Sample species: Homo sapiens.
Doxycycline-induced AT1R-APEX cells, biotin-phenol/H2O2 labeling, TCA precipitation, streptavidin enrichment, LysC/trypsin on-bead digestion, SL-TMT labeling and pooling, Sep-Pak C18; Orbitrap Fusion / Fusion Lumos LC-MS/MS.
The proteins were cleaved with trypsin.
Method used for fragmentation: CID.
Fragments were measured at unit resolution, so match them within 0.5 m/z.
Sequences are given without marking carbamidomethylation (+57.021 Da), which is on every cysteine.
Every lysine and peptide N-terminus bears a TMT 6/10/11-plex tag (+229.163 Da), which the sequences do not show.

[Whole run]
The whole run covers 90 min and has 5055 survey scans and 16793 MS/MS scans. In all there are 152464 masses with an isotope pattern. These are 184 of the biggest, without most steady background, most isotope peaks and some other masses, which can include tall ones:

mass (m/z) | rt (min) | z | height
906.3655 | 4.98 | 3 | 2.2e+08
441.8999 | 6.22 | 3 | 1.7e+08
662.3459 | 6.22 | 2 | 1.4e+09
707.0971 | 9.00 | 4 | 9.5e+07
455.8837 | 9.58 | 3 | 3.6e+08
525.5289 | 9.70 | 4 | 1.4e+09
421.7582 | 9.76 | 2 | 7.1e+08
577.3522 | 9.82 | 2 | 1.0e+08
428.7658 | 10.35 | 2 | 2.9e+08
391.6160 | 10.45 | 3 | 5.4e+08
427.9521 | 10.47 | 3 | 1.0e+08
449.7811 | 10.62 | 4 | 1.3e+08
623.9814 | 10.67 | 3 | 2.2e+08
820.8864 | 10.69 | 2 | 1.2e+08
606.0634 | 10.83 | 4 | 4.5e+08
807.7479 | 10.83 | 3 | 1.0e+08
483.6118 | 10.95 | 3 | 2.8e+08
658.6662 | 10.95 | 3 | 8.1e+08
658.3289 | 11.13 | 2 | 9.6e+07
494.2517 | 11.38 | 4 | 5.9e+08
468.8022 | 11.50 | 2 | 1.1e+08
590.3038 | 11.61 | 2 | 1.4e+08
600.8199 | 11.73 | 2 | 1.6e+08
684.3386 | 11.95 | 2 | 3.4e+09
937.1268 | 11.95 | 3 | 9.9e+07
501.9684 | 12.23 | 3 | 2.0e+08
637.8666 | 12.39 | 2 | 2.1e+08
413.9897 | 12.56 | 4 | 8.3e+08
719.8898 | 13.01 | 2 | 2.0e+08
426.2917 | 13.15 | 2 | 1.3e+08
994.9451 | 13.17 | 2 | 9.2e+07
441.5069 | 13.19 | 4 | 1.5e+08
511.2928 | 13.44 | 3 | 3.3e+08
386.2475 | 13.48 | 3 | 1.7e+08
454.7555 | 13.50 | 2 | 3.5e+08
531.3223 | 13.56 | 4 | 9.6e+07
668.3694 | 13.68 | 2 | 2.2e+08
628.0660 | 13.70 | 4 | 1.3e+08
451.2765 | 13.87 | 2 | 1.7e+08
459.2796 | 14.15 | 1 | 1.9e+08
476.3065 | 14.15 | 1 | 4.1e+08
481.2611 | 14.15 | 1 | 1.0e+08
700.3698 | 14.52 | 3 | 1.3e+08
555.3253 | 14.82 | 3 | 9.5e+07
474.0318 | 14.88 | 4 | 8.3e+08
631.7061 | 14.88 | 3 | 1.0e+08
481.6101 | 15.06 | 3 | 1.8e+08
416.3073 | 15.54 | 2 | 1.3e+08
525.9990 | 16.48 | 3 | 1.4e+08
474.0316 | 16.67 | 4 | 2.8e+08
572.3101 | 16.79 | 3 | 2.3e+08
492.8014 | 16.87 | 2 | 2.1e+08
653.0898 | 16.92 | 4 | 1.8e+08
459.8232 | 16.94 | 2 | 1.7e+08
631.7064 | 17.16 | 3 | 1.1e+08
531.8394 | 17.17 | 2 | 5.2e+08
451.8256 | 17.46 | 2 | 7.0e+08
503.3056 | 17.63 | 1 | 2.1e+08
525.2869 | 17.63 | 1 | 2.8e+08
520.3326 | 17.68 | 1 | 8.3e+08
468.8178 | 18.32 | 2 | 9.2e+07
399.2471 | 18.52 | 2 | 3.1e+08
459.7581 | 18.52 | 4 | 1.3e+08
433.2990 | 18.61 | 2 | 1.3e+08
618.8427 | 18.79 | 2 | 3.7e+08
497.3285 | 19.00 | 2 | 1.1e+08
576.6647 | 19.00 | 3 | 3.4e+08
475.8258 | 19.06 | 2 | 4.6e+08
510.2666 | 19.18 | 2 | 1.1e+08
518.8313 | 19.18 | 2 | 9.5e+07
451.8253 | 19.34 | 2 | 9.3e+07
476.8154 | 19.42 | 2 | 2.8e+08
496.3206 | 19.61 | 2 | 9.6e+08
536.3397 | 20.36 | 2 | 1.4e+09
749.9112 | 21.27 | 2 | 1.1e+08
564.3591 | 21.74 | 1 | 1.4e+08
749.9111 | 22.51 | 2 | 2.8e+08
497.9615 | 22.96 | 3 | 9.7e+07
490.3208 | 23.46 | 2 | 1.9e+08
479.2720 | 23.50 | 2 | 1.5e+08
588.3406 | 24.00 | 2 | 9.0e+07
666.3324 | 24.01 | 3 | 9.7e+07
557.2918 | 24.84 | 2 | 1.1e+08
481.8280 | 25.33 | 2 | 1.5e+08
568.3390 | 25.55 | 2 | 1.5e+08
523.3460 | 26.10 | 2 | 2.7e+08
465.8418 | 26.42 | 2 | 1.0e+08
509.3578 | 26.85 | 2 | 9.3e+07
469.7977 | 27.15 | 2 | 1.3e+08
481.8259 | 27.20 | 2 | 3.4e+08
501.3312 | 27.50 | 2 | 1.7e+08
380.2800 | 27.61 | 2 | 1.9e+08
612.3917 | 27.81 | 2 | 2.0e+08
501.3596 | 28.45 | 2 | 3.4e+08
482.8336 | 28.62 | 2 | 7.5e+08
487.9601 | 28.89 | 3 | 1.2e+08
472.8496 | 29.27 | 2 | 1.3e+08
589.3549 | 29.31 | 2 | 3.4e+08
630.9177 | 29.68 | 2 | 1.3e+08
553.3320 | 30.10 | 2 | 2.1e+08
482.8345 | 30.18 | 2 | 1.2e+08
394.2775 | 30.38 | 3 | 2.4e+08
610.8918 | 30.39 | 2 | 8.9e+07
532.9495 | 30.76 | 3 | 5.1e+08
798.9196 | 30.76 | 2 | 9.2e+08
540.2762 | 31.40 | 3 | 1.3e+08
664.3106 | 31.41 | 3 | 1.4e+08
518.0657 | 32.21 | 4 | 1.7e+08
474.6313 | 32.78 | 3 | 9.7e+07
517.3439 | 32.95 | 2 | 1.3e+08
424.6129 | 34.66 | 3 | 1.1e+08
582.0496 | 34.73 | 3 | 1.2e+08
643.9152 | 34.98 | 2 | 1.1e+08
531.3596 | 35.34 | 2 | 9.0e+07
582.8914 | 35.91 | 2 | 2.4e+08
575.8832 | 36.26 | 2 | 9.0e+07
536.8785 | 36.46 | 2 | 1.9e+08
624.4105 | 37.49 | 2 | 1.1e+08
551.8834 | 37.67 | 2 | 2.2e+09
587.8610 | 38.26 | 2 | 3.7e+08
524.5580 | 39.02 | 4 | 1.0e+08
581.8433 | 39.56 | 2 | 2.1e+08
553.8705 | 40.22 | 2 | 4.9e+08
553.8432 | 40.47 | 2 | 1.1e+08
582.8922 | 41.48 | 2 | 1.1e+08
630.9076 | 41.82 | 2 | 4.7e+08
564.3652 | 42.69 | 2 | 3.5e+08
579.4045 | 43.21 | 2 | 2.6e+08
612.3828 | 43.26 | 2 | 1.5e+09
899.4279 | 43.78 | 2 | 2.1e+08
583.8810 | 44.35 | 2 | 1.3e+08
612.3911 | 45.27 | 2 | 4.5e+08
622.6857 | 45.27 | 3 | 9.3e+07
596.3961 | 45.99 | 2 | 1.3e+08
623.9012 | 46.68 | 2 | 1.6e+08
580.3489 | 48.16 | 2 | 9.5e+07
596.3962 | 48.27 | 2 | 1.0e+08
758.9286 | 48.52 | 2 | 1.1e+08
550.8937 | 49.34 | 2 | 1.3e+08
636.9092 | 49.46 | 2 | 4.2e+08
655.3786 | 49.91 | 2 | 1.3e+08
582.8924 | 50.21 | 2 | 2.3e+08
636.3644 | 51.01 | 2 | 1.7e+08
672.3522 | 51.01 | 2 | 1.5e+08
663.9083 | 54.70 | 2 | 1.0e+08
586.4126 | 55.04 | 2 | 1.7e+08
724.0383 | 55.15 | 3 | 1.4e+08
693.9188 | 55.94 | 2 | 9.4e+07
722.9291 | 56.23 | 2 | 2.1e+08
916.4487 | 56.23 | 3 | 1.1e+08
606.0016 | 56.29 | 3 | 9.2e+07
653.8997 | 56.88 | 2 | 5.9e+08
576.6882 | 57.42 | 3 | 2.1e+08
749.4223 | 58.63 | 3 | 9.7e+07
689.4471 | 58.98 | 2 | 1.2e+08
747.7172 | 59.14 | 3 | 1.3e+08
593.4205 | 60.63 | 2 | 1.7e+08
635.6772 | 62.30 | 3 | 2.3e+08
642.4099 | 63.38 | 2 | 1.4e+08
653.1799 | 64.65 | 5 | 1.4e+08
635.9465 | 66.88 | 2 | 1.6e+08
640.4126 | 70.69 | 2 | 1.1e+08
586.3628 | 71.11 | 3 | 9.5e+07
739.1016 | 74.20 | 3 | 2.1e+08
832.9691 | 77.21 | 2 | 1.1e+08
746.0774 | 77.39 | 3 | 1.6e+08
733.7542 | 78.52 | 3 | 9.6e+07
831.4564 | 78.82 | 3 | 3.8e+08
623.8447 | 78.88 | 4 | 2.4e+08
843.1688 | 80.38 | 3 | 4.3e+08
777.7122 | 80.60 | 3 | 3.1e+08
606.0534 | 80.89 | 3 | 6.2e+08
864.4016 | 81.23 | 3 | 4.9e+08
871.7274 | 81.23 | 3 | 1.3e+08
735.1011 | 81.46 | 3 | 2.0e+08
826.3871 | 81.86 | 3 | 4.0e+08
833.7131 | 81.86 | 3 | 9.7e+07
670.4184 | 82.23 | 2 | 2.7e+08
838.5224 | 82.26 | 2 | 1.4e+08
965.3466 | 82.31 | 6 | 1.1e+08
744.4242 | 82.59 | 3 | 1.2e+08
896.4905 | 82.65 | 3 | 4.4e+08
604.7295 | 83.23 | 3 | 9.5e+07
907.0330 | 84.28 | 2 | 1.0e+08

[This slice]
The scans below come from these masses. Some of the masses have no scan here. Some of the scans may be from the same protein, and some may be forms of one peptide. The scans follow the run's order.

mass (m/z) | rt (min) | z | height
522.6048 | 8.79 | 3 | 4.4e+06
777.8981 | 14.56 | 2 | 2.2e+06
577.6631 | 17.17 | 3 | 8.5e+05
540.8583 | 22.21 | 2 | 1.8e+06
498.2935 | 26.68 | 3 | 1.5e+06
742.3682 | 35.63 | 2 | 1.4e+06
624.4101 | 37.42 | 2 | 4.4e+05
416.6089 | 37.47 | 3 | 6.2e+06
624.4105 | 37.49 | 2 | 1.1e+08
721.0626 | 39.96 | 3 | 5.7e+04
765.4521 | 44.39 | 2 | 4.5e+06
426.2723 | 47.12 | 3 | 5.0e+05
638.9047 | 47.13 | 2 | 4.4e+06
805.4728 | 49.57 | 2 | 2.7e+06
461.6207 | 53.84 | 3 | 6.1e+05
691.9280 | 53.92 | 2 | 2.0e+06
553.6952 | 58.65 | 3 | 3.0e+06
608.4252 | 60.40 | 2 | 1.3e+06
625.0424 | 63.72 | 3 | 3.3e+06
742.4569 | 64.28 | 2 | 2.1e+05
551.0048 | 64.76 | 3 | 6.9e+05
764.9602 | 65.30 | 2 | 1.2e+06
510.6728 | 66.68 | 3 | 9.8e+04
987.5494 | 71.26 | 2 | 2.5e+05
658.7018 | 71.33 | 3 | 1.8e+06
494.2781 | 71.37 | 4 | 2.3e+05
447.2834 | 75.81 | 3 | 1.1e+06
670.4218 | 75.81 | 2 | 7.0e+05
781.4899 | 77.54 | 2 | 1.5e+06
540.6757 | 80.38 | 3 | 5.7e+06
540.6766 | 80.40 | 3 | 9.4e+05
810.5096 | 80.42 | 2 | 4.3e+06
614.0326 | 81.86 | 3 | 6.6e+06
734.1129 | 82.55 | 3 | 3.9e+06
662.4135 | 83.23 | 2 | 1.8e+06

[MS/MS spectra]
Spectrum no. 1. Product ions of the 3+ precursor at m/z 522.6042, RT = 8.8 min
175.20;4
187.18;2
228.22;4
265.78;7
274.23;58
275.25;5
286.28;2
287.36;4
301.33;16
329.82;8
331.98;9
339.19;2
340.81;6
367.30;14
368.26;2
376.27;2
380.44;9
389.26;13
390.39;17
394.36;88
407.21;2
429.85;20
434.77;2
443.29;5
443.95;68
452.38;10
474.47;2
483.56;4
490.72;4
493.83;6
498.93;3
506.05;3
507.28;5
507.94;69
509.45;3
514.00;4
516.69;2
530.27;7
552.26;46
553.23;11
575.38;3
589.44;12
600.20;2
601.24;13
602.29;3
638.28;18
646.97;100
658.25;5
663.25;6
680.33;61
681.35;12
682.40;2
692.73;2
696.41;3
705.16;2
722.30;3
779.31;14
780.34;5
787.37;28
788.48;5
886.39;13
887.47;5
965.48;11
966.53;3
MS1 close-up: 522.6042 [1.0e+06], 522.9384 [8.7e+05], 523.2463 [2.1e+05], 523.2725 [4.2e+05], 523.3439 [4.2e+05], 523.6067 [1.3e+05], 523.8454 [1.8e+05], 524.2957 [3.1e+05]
Rank 1: HYAGEVQYDVR (confident, 99%)
From: Unconventional myosin-X (MYO10, Q9HD67)
Peaks accounted for:
y1	175.20
b2^2	265.78
y2	274.23
b3^2	301.33
b4^2	329.82
y5^2	340.81
b1	367.30
b1 13C	368.26
y3	389.26
y6^2	390.39
b5^2	394.36
b6^2	443.95
b7^2	507.94
b2	530.27
y4	552.26
y4 13C	553.23
b8^2	589.44
y10^2	600.20
b3	601.24
b3 13C	602.29
b9-NH3^2 or b9-H2O^2	638.28
b9^2	646.97
b4	658.25
y5	680.33
y5 13C	681.35
b10^2	696.41
y6	779.31
y6 13C	780.34
b5	787.37
b5 13C	788.48
b6	886.39
b6 13C	887.47
y8	965.48
y8 13C	966.53

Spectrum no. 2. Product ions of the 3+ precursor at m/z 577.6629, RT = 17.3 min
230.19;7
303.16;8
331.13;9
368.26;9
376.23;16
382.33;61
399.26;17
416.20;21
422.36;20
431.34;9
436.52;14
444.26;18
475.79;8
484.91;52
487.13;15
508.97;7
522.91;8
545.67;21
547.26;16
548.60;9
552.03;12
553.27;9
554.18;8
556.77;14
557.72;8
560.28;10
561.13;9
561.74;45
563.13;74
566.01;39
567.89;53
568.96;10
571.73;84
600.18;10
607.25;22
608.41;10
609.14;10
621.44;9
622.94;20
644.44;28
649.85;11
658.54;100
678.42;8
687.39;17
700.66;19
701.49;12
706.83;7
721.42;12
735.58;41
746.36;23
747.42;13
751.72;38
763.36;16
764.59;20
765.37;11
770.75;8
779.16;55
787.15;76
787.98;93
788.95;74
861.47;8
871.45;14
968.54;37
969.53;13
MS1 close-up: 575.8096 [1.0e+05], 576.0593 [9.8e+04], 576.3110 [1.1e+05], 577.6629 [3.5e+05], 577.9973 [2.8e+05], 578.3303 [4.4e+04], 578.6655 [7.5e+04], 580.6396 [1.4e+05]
Rank 1: TLYRPPSSLAPGSR (confident, 99%)
From: Protein sidekick-2 (SDK2, Q58EX2)
Peaks accounted for:
a1	303.16
b1	331.13
b4^2	382.33
y4-NH3	399.26
y4	416.20
y9^2	436.52
b2	444.26
y10^2	484.91
y5	487.13
b7^2	522.91
y11^2	563.13
parent-H2O^3	571.73
y6	600.18
b3	607.25
b3 13C	608.41
b9^2	622.94
y12^2	644.44
b10^2	658.54
y7	687.39
b11^2	706.83
b12^2	735.58
b4-NH3	746.36
b4-NH3 13C	747.42
b4	763.36
b13^2	779.16
y9	871.45
y10	968.54
y10 13C	969.53

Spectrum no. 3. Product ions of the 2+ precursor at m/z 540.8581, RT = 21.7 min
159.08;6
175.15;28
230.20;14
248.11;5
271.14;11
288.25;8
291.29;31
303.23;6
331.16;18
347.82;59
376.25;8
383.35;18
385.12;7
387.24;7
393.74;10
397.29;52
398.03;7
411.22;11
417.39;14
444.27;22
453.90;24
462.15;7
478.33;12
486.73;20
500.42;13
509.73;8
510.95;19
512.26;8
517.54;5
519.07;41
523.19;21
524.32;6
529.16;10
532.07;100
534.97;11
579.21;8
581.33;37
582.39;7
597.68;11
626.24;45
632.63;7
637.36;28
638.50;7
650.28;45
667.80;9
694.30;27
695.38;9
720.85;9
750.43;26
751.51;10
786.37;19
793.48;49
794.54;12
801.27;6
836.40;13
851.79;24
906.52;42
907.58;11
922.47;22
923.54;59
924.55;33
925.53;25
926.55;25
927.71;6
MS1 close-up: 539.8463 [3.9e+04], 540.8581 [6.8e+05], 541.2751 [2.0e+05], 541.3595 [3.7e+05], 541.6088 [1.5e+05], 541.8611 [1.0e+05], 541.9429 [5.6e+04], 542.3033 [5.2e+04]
Rank 1: TLHLVLR (confident, 99%)
From: Ubiquitin-ribosomal protein eL40 fusion protein (UBA52, P62987) (or a close relative)
Peaks accounted for:
y1	175.15
y2-NH3	271.14
y2	288.25
a1	303.23
b1	331.16
b4^2	347.82
y6^2	376.25
y3	387.24
b5^2	397.29
b2	444.27
b6^2	453.90
y4	500.42
parent-H2O^2	532.07
b3	581.33
b3 13C	582.39
y5	637.36
y5 13C	638.50
b4	694.30
b4 13C	695.38
y6	750.43
y6 13C	751.51
b5	793.48
b5 13C	794.54
b6	906.52
b6 13C	907.58

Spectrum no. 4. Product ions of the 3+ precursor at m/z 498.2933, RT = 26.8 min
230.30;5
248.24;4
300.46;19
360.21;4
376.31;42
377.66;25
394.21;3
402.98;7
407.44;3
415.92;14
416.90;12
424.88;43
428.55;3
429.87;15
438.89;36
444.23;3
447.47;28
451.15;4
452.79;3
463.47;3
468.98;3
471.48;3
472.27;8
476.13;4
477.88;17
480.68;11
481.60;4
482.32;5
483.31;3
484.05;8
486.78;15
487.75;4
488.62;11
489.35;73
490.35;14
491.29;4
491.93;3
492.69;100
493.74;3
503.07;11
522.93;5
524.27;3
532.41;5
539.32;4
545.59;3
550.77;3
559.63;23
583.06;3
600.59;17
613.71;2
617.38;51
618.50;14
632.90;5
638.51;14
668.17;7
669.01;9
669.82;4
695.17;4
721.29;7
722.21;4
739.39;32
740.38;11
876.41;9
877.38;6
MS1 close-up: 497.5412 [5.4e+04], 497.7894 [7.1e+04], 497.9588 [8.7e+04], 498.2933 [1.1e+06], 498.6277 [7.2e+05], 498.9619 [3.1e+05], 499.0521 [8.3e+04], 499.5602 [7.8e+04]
Rank 1: FFNTHQLK (probable, 90%)
From: E3 ubiquitin-protein ligase TRIP12 (TRIP12, Q14669)
Peaks accounted for:
y1	376.31
y4^2	377.66
b5-H2O^2	429.87
b5^2	438.89
y2	489.35
y2 13C	490.35
b6^2	503.07
b2	524.27
b7^2	559.63
y3	617.38
y3 13C	618.50
b4	739.39
b4 13C	740.38
b5	876.41
b5 13C	877.38

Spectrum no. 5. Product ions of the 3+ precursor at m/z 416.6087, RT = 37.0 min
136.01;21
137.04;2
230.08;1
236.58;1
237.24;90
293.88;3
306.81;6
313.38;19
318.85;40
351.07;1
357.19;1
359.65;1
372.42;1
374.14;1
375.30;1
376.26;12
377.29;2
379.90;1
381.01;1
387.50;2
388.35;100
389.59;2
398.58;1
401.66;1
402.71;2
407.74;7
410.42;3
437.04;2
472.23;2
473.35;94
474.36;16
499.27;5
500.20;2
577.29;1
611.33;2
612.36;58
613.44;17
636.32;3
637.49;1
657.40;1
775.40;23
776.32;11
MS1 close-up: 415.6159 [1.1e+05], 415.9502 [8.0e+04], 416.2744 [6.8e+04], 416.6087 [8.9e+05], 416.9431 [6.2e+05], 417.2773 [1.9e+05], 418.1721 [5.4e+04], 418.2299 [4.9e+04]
Rank 1: GLVIYPK (probable, 95%)
From: Ephrin-B1 (EFNB1, P98172)
Peaks accounted for:
immonium Y	136.01
y2^2	237.24
b4^2	306.81
y3^2	318.85
y1	376.26
y1 13C	377.29
b5^2	388.35
b6^2	437.04
y6-H2O^2	472.23
y2	473.35
y2 13C	474.36
b3	499.27
b3 13C	500.20
b4	612.36
b4 13C	613.44
y3	636.32
y3 13C	637.49
b5	775.40
b5 13C	776.32

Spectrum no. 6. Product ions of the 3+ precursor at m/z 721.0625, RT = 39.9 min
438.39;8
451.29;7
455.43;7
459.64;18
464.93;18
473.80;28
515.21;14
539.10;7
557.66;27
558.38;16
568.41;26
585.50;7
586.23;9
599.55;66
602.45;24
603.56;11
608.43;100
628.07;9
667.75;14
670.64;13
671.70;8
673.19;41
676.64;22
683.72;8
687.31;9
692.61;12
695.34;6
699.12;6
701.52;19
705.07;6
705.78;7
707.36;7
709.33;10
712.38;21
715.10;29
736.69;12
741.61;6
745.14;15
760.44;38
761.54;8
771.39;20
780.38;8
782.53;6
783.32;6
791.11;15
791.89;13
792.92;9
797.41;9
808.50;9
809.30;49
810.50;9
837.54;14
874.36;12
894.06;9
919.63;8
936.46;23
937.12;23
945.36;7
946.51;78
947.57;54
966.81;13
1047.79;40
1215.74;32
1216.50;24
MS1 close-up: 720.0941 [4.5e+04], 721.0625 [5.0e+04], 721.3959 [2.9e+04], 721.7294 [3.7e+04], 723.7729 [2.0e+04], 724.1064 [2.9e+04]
Rank 1: PQLPGSHPATWSAGGIISR (confident, 99%)
From: Tyrosine-protein kinase SYK (SYK, P43405)
Peaks accounted for:
b2-NH3	438.39
b2	455.43
y9^2 or b7^2	473.80
b3	568.41
y6-NH3	585.50
b10-H2O^2 or y12-H2O^2	599.55
y6	602.45
y6 13C	603.56
y12^2 or b10^2	608.43
y7	673.19
b11-H2O^2	692.61
b11^2	701.52
parent-H2O^3	715.10
b12^2	745.14
y8	760.44
y8 13C	761.54
b13-H2O^2	771.39
b13^2	780.38
y16^2	797.41
b14^2 or b6	809.30
b15^2	837.54
b16^2	894.06
y9 or b7	946.51
y10	1047.79
y12 or b10	1215.74

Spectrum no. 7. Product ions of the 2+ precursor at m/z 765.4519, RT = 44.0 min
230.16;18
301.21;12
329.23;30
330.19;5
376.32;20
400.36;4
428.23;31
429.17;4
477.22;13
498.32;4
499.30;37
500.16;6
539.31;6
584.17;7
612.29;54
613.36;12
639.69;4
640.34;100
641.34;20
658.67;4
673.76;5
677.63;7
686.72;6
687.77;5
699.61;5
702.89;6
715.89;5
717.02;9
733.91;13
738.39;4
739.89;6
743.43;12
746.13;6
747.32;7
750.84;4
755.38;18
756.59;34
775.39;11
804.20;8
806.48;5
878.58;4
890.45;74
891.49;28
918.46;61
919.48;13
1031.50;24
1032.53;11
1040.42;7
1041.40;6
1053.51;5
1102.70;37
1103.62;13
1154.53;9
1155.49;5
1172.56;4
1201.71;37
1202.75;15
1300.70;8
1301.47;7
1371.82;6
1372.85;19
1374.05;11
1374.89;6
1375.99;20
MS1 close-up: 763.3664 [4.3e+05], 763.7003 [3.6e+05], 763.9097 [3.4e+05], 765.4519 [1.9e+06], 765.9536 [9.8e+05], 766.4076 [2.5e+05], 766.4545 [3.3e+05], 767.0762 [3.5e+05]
Rank 1: VVAIYDYTK (confident, 99%)
From: Abl interactor 1 (ABI1, Q8IZP0) (or a close relative)
Peaks accounted for:
a1	301.21
b1	329.23
y1	376.32
a2	400.36
b2	428.23
b2 13C	429.17
y2	477.22
b3	499.30
b3 13C	500.16
b4	612.29
b4 13C	613.36
y3	640.34
y3 13C	641.34
y4-NH3	738.39
y4	755.38
parent-H2O^2	756.59
b5	775.39
b6	890.45
b6 13C	891.49
y5	918.46
y5 13C	919.48
y6	1031.50
y6 13C	1032.53
b7	1053.51
y7	1102.70
y7 13C	1103.62
b8	1154.53
b8 13C	1155.49
y8	1201.71
y8 13C	1202.75

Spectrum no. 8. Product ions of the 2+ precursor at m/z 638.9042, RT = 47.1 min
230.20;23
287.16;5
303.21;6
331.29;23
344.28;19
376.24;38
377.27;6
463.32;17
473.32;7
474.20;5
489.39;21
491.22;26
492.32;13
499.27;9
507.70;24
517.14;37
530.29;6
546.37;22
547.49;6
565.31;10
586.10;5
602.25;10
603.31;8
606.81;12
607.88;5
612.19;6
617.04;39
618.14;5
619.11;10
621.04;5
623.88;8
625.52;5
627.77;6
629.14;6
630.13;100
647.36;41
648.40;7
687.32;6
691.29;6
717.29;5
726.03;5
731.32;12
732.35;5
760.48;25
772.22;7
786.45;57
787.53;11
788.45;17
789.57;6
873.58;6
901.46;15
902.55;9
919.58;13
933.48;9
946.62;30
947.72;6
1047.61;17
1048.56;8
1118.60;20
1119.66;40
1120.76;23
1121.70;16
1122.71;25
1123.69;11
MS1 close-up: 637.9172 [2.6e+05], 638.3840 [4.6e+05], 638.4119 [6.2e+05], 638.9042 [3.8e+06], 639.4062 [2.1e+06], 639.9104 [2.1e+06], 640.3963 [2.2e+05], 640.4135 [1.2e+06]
Rank 1: TWITGLK (confident, 99%)
From: 1-phosphatidylinositol 4,5-bisphosphate phosphodiesterase eta-1 (PLCH1, Q4KWH8)
Peaks accounted for:
a1	303.21
b1	331.29
y1	376.24
y1 13C	377.27
y2	489.39
b2-H2O	499.27
b2	517.14
y3	546.37
y3 13C	547.49
a3	602.25
parent-H2O^2	630.13
y4	647.36
y4 13C	648.40
b4	731.32
b4 13C	732.35
y5	760.48
b5	788.45
b5 13C	789.57
a6	873.58
b6	901.46
b6 13C	902.55
y6	946.62
y6 13C	947.72

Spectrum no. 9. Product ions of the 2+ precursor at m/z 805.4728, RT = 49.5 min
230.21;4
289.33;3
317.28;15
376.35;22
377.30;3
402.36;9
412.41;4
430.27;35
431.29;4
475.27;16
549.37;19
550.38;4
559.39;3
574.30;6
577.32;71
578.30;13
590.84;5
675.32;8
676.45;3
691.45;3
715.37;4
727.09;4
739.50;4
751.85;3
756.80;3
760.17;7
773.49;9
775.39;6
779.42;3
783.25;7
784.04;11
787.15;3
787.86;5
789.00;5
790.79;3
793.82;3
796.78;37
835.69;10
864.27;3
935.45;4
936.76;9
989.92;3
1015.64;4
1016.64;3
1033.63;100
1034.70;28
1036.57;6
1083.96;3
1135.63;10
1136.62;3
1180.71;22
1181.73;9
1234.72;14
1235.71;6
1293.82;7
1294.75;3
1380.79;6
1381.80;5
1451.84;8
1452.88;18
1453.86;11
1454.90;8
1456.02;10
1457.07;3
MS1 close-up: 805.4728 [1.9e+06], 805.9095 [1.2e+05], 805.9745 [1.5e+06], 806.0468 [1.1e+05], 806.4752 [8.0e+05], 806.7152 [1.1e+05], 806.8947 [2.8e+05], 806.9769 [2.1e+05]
Rank 1: SLFPTCTVVK (confident, 99%)
From: Metalloreductase STEAP3 (STEAP3, Q658P3)
Peaks accounted for:
a1	289.33
b1	317.28
y1	376.35
y1 13C	377.30
a2	402.36
b2-H2O	412.41
b2	430.27
b2 13C	431.29
y2	475.27
a3	549.37
b3-H2O	559.39
b3	577.32
b3 13C	578.30
y8^2	590.84
b5	775.39
parent-H2O^2	796.78
y5	835.69
b6	935.45
y6	936.76
y7-H2O	1015.64
y7	1033.63
y7 13C	1034.70
b7	1036.57
b8	1135.63
b8 13C	1136.62
y8	1180.71
y8 13C	1181.73
b9	1234.72
b9 13C	1235.71
y9	1293.82
y9 13C	1294.75

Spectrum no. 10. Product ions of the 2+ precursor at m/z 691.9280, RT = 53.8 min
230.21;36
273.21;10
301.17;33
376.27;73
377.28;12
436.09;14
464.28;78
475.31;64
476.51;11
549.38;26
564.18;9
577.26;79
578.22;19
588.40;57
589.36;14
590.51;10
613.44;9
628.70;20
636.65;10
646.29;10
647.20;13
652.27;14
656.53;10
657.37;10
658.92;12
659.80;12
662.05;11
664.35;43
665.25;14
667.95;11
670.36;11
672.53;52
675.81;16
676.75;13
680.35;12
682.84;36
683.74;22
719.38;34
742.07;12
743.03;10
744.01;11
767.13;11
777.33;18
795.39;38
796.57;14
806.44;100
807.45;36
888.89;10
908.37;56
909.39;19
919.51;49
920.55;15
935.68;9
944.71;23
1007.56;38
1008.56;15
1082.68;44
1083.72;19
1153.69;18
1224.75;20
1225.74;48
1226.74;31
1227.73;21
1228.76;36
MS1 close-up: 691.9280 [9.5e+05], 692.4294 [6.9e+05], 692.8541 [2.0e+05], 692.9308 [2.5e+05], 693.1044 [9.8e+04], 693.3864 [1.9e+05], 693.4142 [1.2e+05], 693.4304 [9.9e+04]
Rank 1: AYISMIVK (confident, 99%)
From: Unconventional myosin-X (MYO10, Q9HD67)
Peaks accounted for:
a1	273.21
b1	301.17
y1	376.27
y1 13C	377.28
b2	464.28
y2	475.31
y2 13C	476.51
a3	549.38
b3	577.26
b3 13C	578.22
y3	588.40
y3 13C	589.36
b4-H2O	646.29
b4	664.35
b4 13C	665.25
parent-H2O^2	682.84
y4	719.38
b5-H2O	777.33
b5	795.39
b5 13C	796.57
y5	806.44
y5 13C	807.45
b6	908.37
b6 13C	909.39
y6	919.51
y6 13C	920.55
b7	1007.56
b7 13C	1008.56
y7	1082.68
y7 13C	1083.72

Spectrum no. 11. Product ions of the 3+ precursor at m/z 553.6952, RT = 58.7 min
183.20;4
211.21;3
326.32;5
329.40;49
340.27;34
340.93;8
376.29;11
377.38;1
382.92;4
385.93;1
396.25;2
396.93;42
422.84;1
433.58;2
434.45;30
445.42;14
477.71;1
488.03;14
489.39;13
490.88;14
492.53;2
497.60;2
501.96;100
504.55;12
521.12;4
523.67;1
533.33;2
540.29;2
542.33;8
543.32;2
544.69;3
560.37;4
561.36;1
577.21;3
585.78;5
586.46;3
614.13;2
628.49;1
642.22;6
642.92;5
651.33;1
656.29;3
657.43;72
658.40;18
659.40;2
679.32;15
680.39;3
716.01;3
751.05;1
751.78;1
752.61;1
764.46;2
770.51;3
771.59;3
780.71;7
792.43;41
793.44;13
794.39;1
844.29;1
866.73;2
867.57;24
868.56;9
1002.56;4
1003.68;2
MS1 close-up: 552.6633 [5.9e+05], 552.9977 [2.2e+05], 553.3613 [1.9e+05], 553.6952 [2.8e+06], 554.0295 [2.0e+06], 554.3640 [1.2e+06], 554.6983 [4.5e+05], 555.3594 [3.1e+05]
Rank 1: QLAHLPLPALK (confident, 99%)
From: 1-phosphatidylinositol 4,5-bisphosphate phosphodiesterase eta-1 (PLCH1, Q4KWH8)
Peaks accounted for:
y4^2	329.40
b4^2	340.27
y1	376.29
y1 13C	377.38
b5^2	396.93
y6^2	434.45
b6^2	445.42
y2	489.39
y7^2	490.88
b7^2	501.96
y3	560.37
y3 13C	561.36
y4	657.43
y4 13C	658.40
b4	679.32
b4 13C	680.39
y5	770.51
b5	792.43
b5 13C	793.44
y6	867.57
y6 13C	868.56
b7	1002.56
b7 13C	1003.68

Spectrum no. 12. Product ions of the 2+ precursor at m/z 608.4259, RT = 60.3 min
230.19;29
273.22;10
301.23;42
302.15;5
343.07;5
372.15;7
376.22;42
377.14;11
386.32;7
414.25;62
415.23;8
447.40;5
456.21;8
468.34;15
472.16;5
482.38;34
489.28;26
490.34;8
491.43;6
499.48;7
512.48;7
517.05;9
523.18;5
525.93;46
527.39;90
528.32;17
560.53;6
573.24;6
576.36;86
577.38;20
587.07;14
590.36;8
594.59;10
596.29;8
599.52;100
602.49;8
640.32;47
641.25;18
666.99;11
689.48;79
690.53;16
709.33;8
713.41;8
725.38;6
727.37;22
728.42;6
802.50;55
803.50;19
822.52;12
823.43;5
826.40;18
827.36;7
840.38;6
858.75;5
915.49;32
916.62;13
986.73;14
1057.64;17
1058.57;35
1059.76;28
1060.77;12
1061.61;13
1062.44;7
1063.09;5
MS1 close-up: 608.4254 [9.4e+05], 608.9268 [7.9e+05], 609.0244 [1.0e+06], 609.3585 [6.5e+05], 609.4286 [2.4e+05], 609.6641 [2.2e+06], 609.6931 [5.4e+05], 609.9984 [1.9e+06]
Rank 1: ALLISLK (possible, 50%); ALLLSLK (possible, 50%)
The I/L forms fit the peaks equally well.
From: Vacuolar protein sorting-associated protein 45 (VPS45, Q9NRW7) (or a close relative)
Peaks accounted for, taking the likeliest candidate:
a1	273.22
b1	301.23
y1	376.22
y1 13C	377.14
a2	386.32
b2	414.25
b2 13C	415.23
y2-NH3	472.16
y2	489.28
y2 13C	490.34
a3	499.48
b3	527.39
b3 13C	528.32
y3	576.36
y3 13C	577.38
parent-H2O^2	599.52
b4	640.32
b4 13C	641.25
y4	689.48
y4 13C	690.53
b5-H2O	709.33
b5	727.37
b5 13C	728.42
y5	802.50
y5 13C	803.50
b6-H2O	822.52
b6-H2O 13C	823.43
b6	840.38
y6	915.49
y6 13C	916.62

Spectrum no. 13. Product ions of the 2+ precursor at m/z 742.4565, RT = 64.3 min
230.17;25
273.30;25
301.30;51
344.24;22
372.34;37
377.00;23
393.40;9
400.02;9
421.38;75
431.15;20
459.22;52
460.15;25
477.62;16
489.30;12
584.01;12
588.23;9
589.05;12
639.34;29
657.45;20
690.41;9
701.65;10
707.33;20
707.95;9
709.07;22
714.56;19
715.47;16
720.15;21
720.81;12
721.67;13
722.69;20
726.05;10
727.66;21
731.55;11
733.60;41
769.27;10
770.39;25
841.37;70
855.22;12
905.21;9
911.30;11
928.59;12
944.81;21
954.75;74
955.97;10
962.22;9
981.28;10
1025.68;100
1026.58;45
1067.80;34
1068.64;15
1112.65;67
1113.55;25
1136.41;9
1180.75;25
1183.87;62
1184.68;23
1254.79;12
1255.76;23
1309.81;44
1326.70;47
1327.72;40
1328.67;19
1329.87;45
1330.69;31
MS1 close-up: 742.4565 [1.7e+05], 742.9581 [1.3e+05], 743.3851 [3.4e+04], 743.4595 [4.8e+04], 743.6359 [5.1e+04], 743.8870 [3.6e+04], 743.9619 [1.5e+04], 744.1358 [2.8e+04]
Rank 1: AASPTIALLLER (confident, 99%)
From: Protein scribble homolog (SCRIB, Q14160)
Peaks accounted for:
a1	273.30
b1	301.30
a2	344.24
b2	372.34
a3	431.15
b3	459.22
b5-H2O	639.34
b5	657.45
y6	714.56
parent-H2O^2	733.60
b6	770.39
b7	841.37
y8	928.59
b8	954.75
y9	1025.68
y9 13C	1026.58
b9	1067.80
b9 13C	1068.64
y10	1112.65
y10 13C	1113.55
b10	1180.75
y11	1183.87
y11 13C	1184.68
b11	1309.81

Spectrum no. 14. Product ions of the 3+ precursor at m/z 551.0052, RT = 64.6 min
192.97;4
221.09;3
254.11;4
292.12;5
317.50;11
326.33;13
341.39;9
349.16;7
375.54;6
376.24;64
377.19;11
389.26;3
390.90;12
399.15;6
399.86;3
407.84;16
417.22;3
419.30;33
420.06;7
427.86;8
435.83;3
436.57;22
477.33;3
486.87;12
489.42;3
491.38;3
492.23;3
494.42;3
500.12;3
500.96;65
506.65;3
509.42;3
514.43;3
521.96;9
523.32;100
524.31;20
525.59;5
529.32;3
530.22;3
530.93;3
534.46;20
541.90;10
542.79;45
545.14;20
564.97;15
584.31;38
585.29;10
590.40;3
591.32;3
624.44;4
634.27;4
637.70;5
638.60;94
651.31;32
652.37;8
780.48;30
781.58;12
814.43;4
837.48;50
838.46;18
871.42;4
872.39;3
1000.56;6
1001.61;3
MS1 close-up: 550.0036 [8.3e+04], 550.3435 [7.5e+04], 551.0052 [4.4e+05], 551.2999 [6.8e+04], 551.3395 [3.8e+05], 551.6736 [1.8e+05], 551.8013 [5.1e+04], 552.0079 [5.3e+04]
Rank 1: LAGLPVGYQFK (confident, 99%)
From: Protein sidekick-2 (SDK2, Q58EX2)
Peaks accounted for:
y3^2	326.33
b5^2	341.39
y1	376.24
y1 13C	377.19
b6^2	390.90
y4^2	407.84
b7^2	419.30
y5^2	436.57
b8^2	500.96
y2	523.32
y2 13C	524.31
y7^2	534.46
parent-H2O^3	545.14
b9^2	564.97
b4	584.31
b4 13C	585.29
b10^2	638.60
y3	651.31
y3 13C	652.37
b6	780.48
b6 13C	781.58
y4	814.43
b7	837.48
b7 13C	838.46
y5	871.42
b8	1000.56
b8 13C	1001.61

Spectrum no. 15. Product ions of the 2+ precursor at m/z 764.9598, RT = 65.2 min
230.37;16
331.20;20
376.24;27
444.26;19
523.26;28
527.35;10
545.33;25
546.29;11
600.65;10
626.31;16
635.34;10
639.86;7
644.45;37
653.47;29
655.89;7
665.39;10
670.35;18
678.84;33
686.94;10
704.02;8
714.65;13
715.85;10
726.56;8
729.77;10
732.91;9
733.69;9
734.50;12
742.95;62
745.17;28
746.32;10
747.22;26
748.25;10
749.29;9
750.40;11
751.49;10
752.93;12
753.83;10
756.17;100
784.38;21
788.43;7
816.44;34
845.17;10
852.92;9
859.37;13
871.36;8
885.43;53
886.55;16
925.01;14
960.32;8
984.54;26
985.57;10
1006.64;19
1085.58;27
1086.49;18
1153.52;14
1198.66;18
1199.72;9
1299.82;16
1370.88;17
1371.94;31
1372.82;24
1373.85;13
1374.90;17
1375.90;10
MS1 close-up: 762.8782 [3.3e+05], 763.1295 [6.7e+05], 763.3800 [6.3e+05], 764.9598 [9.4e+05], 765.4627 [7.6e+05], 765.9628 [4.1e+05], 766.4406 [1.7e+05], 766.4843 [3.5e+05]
Rank 1: TLTVTNFFK (confident, 99%)
From: Dedicator of cytokinesis protein 7 (DOCK7, Q96N67) (or a close relative)
Peaks accounted for:
b1	331.20
y1	376.24
b2	444.26
y2	523.26
b3-H2O	527.35
b3	545.33
b3 13C	546.29
b4-H2O	626.31
b4	644.45
y3	670.35
parent-H2O^2	756.17
y4	784.38
b6	859.37
y5	885.43
y5 13C	886.55
y6	984.54
y6 13C	985.57
b7	1006.64
y7	1085.58
y7 13C	1086.49
b8	1153.52
y8	1198.66
y8 13C	1199.72

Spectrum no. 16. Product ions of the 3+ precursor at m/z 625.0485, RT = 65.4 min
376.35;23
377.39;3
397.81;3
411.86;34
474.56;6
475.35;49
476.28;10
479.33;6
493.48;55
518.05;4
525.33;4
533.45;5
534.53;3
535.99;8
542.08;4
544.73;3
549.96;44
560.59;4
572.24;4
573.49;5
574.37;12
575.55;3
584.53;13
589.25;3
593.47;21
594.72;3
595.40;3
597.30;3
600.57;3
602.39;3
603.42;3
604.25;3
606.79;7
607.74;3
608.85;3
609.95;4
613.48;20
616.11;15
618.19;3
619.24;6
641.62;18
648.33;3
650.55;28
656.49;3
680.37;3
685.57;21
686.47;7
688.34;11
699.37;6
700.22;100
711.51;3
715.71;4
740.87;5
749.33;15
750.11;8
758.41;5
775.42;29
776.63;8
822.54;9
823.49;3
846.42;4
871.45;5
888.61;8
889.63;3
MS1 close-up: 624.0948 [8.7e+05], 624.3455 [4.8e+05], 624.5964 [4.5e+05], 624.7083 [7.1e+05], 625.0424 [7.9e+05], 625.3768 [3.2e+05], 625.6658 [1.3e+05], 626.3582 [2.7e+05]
Rank 1: QTLLHYISNVVK (confident, 99%)
From: Formin-like protein 2 (FMNL2, Q96PY5)
Peaks accounted for:
y1	376.35
y1 13C	377.39
b5^2	411.86
y2	475.35
y2 13C	476.28
b6^2	493.48
b7^2	549.96
y3	574.37
y3 13C	575.55
b8-H2O^2	584.53
b8^2	593.47
b9-H2O^2	641.62
b9^2	650.55
b4	685.57
b4 13C	686.47
y4	688.34
b10^2	700.22
b11^2 or y11-H2O^2	749.33
y5	775.42
b5	822.54
b5 13C	823.49
y6	888.61
y6 13C	889.63

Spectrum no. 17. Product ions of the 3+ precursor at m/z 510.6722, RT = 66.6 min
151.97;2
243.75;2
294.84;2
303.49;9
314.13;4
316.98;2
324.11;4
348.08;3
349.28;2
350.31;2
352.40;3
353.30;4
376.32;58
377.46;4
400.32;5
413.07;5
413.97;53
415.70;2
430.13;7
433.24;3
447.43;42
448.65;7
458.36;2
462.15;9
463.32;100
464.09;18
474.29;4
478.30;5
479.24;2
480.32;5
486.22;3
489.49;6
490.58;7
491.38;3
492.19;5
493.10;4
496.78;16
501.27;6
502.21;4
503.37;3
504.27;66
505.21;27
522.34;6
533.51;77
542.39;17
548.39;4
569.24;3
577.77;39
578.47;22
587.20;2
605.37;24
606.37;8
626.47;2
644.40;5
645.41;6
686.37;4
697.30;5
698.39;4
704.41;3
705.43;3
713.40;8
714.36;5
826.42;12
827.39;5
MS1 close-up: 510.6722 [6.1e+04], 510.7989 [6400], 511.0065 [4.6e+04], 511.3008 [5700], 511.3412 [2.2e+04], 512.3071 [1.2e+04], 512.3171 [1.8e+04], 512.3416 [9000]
Rank 1: IGITVLVTGAK (confident, 99%)
From: Acetoacetyl-CoA synthetase (AACS, Q86V21)
Peaks accounted for:
y4^2	303.49
y1	376.32
y1 13C	377.46
b6^2	413.97
y2	447.43
b7^2	463.32
y3	504.27
y3 13C	505.21
b9-H2O^2	533.51
b9^2	542.39
b10^2	577.77
y4	605.37
y4 13C	606.37
y5	704.41
b5	713.40
b5 13C	714.36
b6	826.42
b6 13C	827.39

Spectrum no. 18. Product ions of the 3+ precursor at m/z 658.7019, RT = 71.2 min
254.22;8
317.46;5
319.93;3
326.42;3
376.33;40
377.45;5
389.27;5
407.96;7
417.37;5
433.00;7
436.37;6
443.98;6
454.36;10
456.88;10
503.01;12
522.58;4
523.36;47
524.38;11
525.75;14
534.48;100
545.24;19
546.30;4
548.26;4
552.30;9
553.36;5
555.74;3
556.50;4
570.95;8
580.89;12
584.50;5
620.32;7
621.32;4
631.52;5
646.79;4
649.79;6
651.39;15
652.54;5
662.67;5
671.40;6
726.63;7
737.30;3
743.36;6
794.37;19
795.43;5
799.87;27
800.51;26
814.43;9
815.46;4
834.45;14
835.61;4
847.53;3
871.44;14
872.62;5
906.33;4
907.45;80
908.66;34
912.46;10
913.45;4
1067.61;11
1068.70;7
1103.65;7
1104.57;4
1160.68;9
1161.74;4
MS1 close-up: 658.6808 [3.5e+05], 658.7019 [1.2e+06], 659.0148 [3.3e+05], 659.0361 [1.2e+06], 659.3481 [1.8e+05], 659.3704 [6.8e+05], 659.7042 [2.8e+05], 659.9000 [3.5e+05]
Relative to scan 14, this peptide measures about 323.09 Da heavier. Shared peaks include scan 14's y1, y2, y3, y4, y5, y5^2 and y7^2. Shifted by that mass, divided by the ion's charge: scan 14's b4 to 907.45 (b6 here), b5^2 to 503.01 (b7^2 here), b6 to 1103.65 (b8 here), b6^2 to 552.30 (b8^2 here), b7 to 1160.68 (b9 here).
Rank 1: YCLAGLPVGYQFK (confident, 99%)
From: Protein sidekick-2 (SDK2, Q58EX2)
Peaks accounted for:
y1	376.33
y1 13C	377.45
y5^2	436.37
b6^2	454.36
b7^2	503.01
y2	523.36
y2 13C	524.38
y7-NH3^2 or y7-H2O^2	525.75
y7^2	534.48
b8^2	552.30
b9^2	580.89
y3	651.39
y3 13C	652.54
b4	737.30
b5	794.37
b5 13C	795.43
b12^2	799.87
y4	814.43
y4 13C	815.46
y5	871.44
y5 13C	872.62
b6	907.45
y7	1067.61
y7 13C	1068.70
b8	1103.65
b8 13C	1104.57
b9	1160.68
b9 13C	1161.74

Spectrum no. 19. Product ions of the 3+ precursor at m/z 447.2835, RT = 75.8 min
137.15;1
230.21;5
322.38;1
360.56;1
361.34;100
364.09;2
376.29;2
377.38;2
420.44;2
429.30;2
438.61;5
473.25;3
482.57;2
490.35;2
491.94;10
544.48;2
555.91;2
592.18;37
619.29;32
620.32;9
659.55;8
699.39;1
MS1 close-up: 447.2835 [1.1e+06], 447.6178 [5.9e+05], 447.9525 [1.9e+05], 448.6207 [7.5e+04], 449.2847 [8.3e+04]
Rank 1: YLLTFPK (probable, 85%)
From: Fanconi anemia group B protein (FANCB, Q8NB91)
Peaks accounted for:
y4^2	361.34
y1	376.29
y2	473.25
b3	619.29

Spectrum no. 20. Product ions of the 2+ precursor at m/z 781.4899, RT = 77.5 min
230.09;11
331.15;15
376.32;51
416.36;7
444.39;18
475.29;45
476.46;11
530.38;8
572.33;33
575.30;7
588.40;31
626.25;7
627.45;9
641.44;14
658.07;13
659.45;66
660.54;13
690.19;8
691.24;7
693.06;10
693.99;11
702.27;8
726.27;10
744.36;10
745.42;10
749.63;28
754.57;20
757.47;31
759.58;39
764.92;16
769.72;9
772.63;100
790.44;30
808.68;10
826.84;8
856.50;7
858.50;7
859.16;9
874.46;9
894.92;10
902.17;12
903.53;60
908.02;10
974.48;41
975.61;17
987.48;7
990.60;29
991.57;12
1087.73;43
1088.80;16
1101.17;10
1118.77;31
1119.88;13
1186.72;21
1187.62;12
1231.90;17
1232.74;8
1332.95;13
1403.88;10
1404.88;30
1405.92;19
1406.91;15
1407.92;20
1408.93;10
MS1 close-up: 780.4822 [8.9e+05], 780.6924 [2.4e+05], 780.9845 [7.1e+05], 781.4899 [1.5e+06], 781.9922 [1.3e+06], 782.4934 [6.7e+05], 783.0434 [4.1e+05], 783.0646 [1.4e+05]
Rank 1: TIQSIMAIVK (confident, 99%)
From: Guanine nucleotide-binding protein G(i) subunit alpha-2 (GNAI2, P04899)
Peaks accounted for:
b1	331.15
y1	376.32
a2	416.36
b2	444.39
y2	475.29
y2 13C	476.46
b3	572.33
y3	588.40
b4-H2O or y4-H2O	641.44
y4 or b4	659.45
b5-H2O	754.57
parent-H2O^2	772.63
y5	790.44
y6 or b6	903.53
b7	974.48
b7 13C	975.61
y7	990.60
y7 13C	991.57
b8	1087.73
b8 13C	1088.80
y8	1118.77
y8 13C	1119.88
b9	1186.72
b9 13C	1187.62
y9	1231.90
y9 13C	1232.74

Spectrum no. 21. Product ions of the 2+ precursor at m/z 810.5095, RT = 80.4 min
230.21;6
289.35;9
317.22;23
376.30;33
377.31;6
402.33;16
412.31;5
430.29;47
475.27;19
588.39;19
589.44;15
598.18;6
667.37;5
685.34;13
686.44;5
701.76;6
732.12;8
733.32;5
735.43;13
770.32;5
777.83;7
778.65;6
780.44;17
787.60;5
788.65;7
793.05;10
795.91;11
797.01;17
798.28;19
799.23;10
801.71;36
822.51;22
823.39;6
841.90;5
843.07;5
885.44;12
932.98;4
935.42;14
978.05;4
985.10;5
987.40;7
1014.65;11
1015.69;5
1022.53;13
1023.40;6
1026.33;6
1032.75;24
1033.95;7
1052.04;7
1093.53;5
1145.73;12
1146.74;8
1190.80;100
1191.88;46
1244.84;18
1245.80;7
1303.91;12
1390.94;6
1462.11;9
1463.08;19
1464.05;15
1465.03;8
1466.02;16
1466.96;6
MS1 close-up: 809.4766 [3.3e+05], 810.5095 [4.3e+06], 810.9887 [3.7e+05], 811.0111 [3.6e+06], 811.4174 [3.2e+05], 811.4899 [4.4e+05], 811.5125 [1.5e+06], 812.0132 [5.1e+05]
Rank 1: SLPASLSFLVK (confident, 99%)
From: Protein scribble homolog (SCRIB, Q14160)
Peaks accounted for:
a1	289.35
b1	317.22
y1	376.30
y1 13C	377.31
a2	402.33
b2-H2O	412.31
b2	430.29
y2	475.27
y3	588.39
b4	598.18
b5-H2O	667.37
b5	685.34
b5 13C	686.44
y4	735.43
b6-H2O	780.44
b6	798.28
b6 13C	799.23
parent-H2O^2	801.71
y5	822.51
y5 13C	823.39
b7	885.44
y6	935.42
b8-H2O	1014.65
b8-H2O 13C	1015.69
y7	1022.53
y7 13C	1023.40
b8	1032.75
b8 13C	1033.95
y8	1093.53
b9	1145.73
b9 13C	1146.74
y9	1190.80
y9 13C	1191.88
b10	1244.84
b10 13C	1245.80
y10	1303.91

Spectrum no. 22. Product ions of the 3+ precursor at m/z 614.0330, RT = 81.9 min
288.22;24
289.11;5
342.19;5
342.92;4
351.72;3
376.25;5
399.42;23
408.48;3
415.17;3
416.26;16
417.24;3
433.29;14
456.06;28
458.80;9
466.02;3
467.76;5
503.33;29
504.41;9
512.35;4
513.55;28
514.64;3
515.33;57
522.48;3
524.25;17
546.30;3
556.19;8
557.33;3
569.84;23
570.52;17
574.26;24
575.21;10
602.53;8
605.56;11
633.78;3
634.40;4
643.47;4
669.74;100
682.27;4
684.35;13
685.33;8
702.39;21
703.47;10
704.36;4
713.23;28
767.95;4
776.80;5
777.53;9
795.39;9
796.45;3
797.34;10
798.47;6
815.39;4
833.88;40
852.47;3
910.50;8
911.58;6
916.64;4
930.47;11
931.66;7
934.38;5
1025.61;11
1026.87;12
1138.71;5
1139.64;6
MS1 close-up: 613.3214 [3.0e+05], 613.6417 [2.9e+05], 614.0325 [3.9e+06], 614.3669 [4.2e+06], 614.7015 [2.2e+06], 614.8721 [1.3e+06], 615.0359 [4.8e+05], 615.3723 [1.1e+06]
Rank 1: NVLQLLDIQASQLR (confident, 99%)
From: Abl interactor 1 (ABI1, Q8IZP0)
Peaks accounted for:
y2	288.22
y6^2	351.72
y7-H2O^2 or b5^2	399.42
y3	416.26
y3 13C	417.24
y4	503.33
y4 13C	504.41
b7^2 or y9-H2O^2	513.55
y9^2	522.48
b8^2 or y10-H2O^2	569.84
y5	574.26
y5 13C	575.21
b10^2	669.74
b4 or y6-H2O	684.35
y6	702.39
y6 13C	703.47
b11^2	713.23
b12-H2O^2	767.95
y7	815.39
b13^2	833.88
b6	910.50
b6 13C	911.58
y8	930.47
y8 13C	931.66
b7	1025.61
b8	1138.71
y10-NH3	1139.64

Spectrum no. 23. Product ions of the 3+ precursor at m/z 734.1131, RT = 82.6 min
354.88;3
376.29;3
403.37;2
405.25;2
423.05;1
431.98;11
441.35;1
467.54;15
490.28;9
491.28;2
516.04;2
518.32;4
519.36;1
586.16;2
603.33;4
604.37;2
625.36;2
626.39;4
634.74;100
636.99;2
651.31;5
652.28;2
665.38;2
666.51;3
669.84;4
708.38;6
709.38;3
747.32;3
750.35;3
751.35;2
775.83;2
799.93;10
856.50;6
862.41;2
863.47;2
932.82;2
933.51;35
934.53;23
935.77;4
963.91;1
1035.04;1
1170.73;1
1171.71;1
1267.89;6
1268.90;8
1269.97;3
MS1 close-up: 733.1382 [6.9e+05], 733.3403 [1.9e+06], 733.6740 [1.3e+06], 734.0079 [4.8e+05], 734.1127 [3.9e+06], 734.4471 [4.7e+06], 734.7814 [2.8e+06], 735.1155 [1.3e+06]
Rank 1: GPGPLGPGAPPPLLFLNK (confident, 99%)
From: Reticulon-1 (RTN1, Q16799)
Peaks accounted for:
y1	376.29
b8^2 or y5^2	431.98
b9^2	467.54
y2	490.28
y2 13C	491.28
b10^2	516.04
y3	603.33
y3 13C	604.37
y9-H2O^2	625.36
y9^2	634.74
b5	651.31
b5 13C	652.28
b6	708.38
b6 13C	709.38
y4	750.35
y4 13C	751.35
b15^2	799.93
b16^2	856.50
b9	933.51
b9 13C	934.53
y8	1170.73
y9	1267.89

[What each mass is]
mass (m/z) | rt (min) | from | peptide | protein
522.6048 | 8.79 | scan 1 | HYAGEVQYDVR | MYO10
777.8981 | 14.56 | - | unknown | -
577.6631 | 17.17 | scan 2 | TLYRPPSSLAPGSR | SDK2
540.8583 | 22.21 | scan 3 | TLHLVLR | UBA52 (or a close relative)
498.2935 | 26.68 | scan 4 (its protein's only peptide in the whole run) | FFNTHQLK | TRIP12 (rests on one peptide)
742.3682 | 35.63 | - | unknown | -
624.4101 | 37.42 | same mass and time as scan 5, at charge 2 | GLVIYPK | EFNB1
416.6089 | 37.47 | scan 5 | GLVIYPK | EFNB1
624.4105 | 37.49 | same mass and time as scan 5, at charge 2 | GLVIYPK | EFNB1
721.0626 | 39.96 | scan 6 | PQLPGSHPATWSAGGIISR | SYK
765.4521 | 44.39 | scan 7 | VVAIYDYTK | ABI1 (or a close relative)
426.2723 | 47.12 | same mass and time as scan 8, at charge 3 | TWITGLK | PLCH1
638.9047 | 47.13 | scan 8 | TWITGLK | PLCH1
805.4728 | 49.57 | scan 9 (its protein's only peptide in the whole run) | SLFPTCTVVK | STEAP3 (rests on one peptide)
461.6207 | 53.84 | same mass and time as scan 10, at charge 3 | AYISMIVK | MYO10
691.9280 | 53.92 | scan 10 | AYISMIVK | MYO10
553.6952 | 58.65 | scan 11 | QLAHLPLPALK | PLCH1
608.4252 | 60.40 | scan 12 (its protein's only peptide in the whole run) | ALLISLK (I or L uncertain) | VPS45 (or a close relative) (rests on one peptide)
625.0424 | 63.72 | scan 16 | QTLLHYISNVVK | FMNL2
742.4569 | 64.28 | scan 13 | AASPTIALLLER | SCRIB
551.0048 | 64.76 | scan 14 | LAGLPVGYQFK | SDK2
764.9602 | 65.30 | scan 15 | TLTVTNFFK | DOCK7 (or a close relative)
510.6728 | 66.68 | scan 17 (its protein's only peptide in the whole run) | IGITVLVTGAK | AACS (rests on one peptide)
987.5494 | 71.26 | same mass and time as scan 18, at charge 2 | YCLAGLPVGYQFK | SDK2
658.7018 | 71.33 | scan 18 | YCLAGLPVGYQFK | SDK2
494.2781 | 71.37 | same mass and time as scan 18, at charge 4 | YCLAGLPVGYQFK | SDK2
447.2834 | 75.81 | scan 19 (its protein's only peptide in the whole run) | YLLTFPK | FANCB (rests on one peptide)
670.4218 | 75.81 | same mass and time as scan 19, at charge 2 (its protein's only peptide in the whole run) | YLLTFPK | FANCB (rests on one peptide)
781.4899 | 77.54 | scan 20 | TIQSIMAIVK | GNAI2
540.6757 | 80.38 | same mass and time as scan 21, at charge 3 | SLPASLSFLVK | SCRIB
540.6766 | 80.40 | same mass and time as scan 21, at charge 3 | SLPASLSFLVK | SCRIB
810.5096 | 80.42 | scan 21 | SLPASLSFLVK | SCRIB
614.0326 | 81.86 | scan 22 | NVLQLLDIQASQLR | ABI1
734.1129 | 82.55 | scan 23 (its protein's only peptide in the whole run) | GPGPLGPGAPPPLLFLNK | RTN1 (rests on one peptide)
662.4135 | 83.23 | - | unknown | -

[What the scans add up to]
- Scans 1 and 10: 2 peptides of Unconventional myosin-X (MYO10, Q9HD67). These scans cover residues 548-558 and 2035-2042 of its 2058 residues.
- Scans 2, 14 and 18: 3 peptides of Protein sidekick-2 (SDK2, Q58EX2). These scans cover residues 730-742 and 2149-2162 of its 2172 residues.
- Scans 7 and 22: 2 peptides of Abl interactor 1 (ABI1, Q8IZP0). These scans cover residues 71-84 and 451-459 of its 508 residues. 1 of the peptides could also come from a close relative.
- Scans 8 and 11: 2 peptides of 1-phosphatidylinositol 4,5-bisphosphate phosphodiesterase eta-1 (PLCH1, Q4KWH8). These scans cover residues 118-124 and 1475-1485 of its 1693 residues.
- Scans 13 and 21: 2 peptides of Protein scribble homolog (SCRIB, Q14160). These scans cover residues 165-175 and 937-948 of its 1655 residues.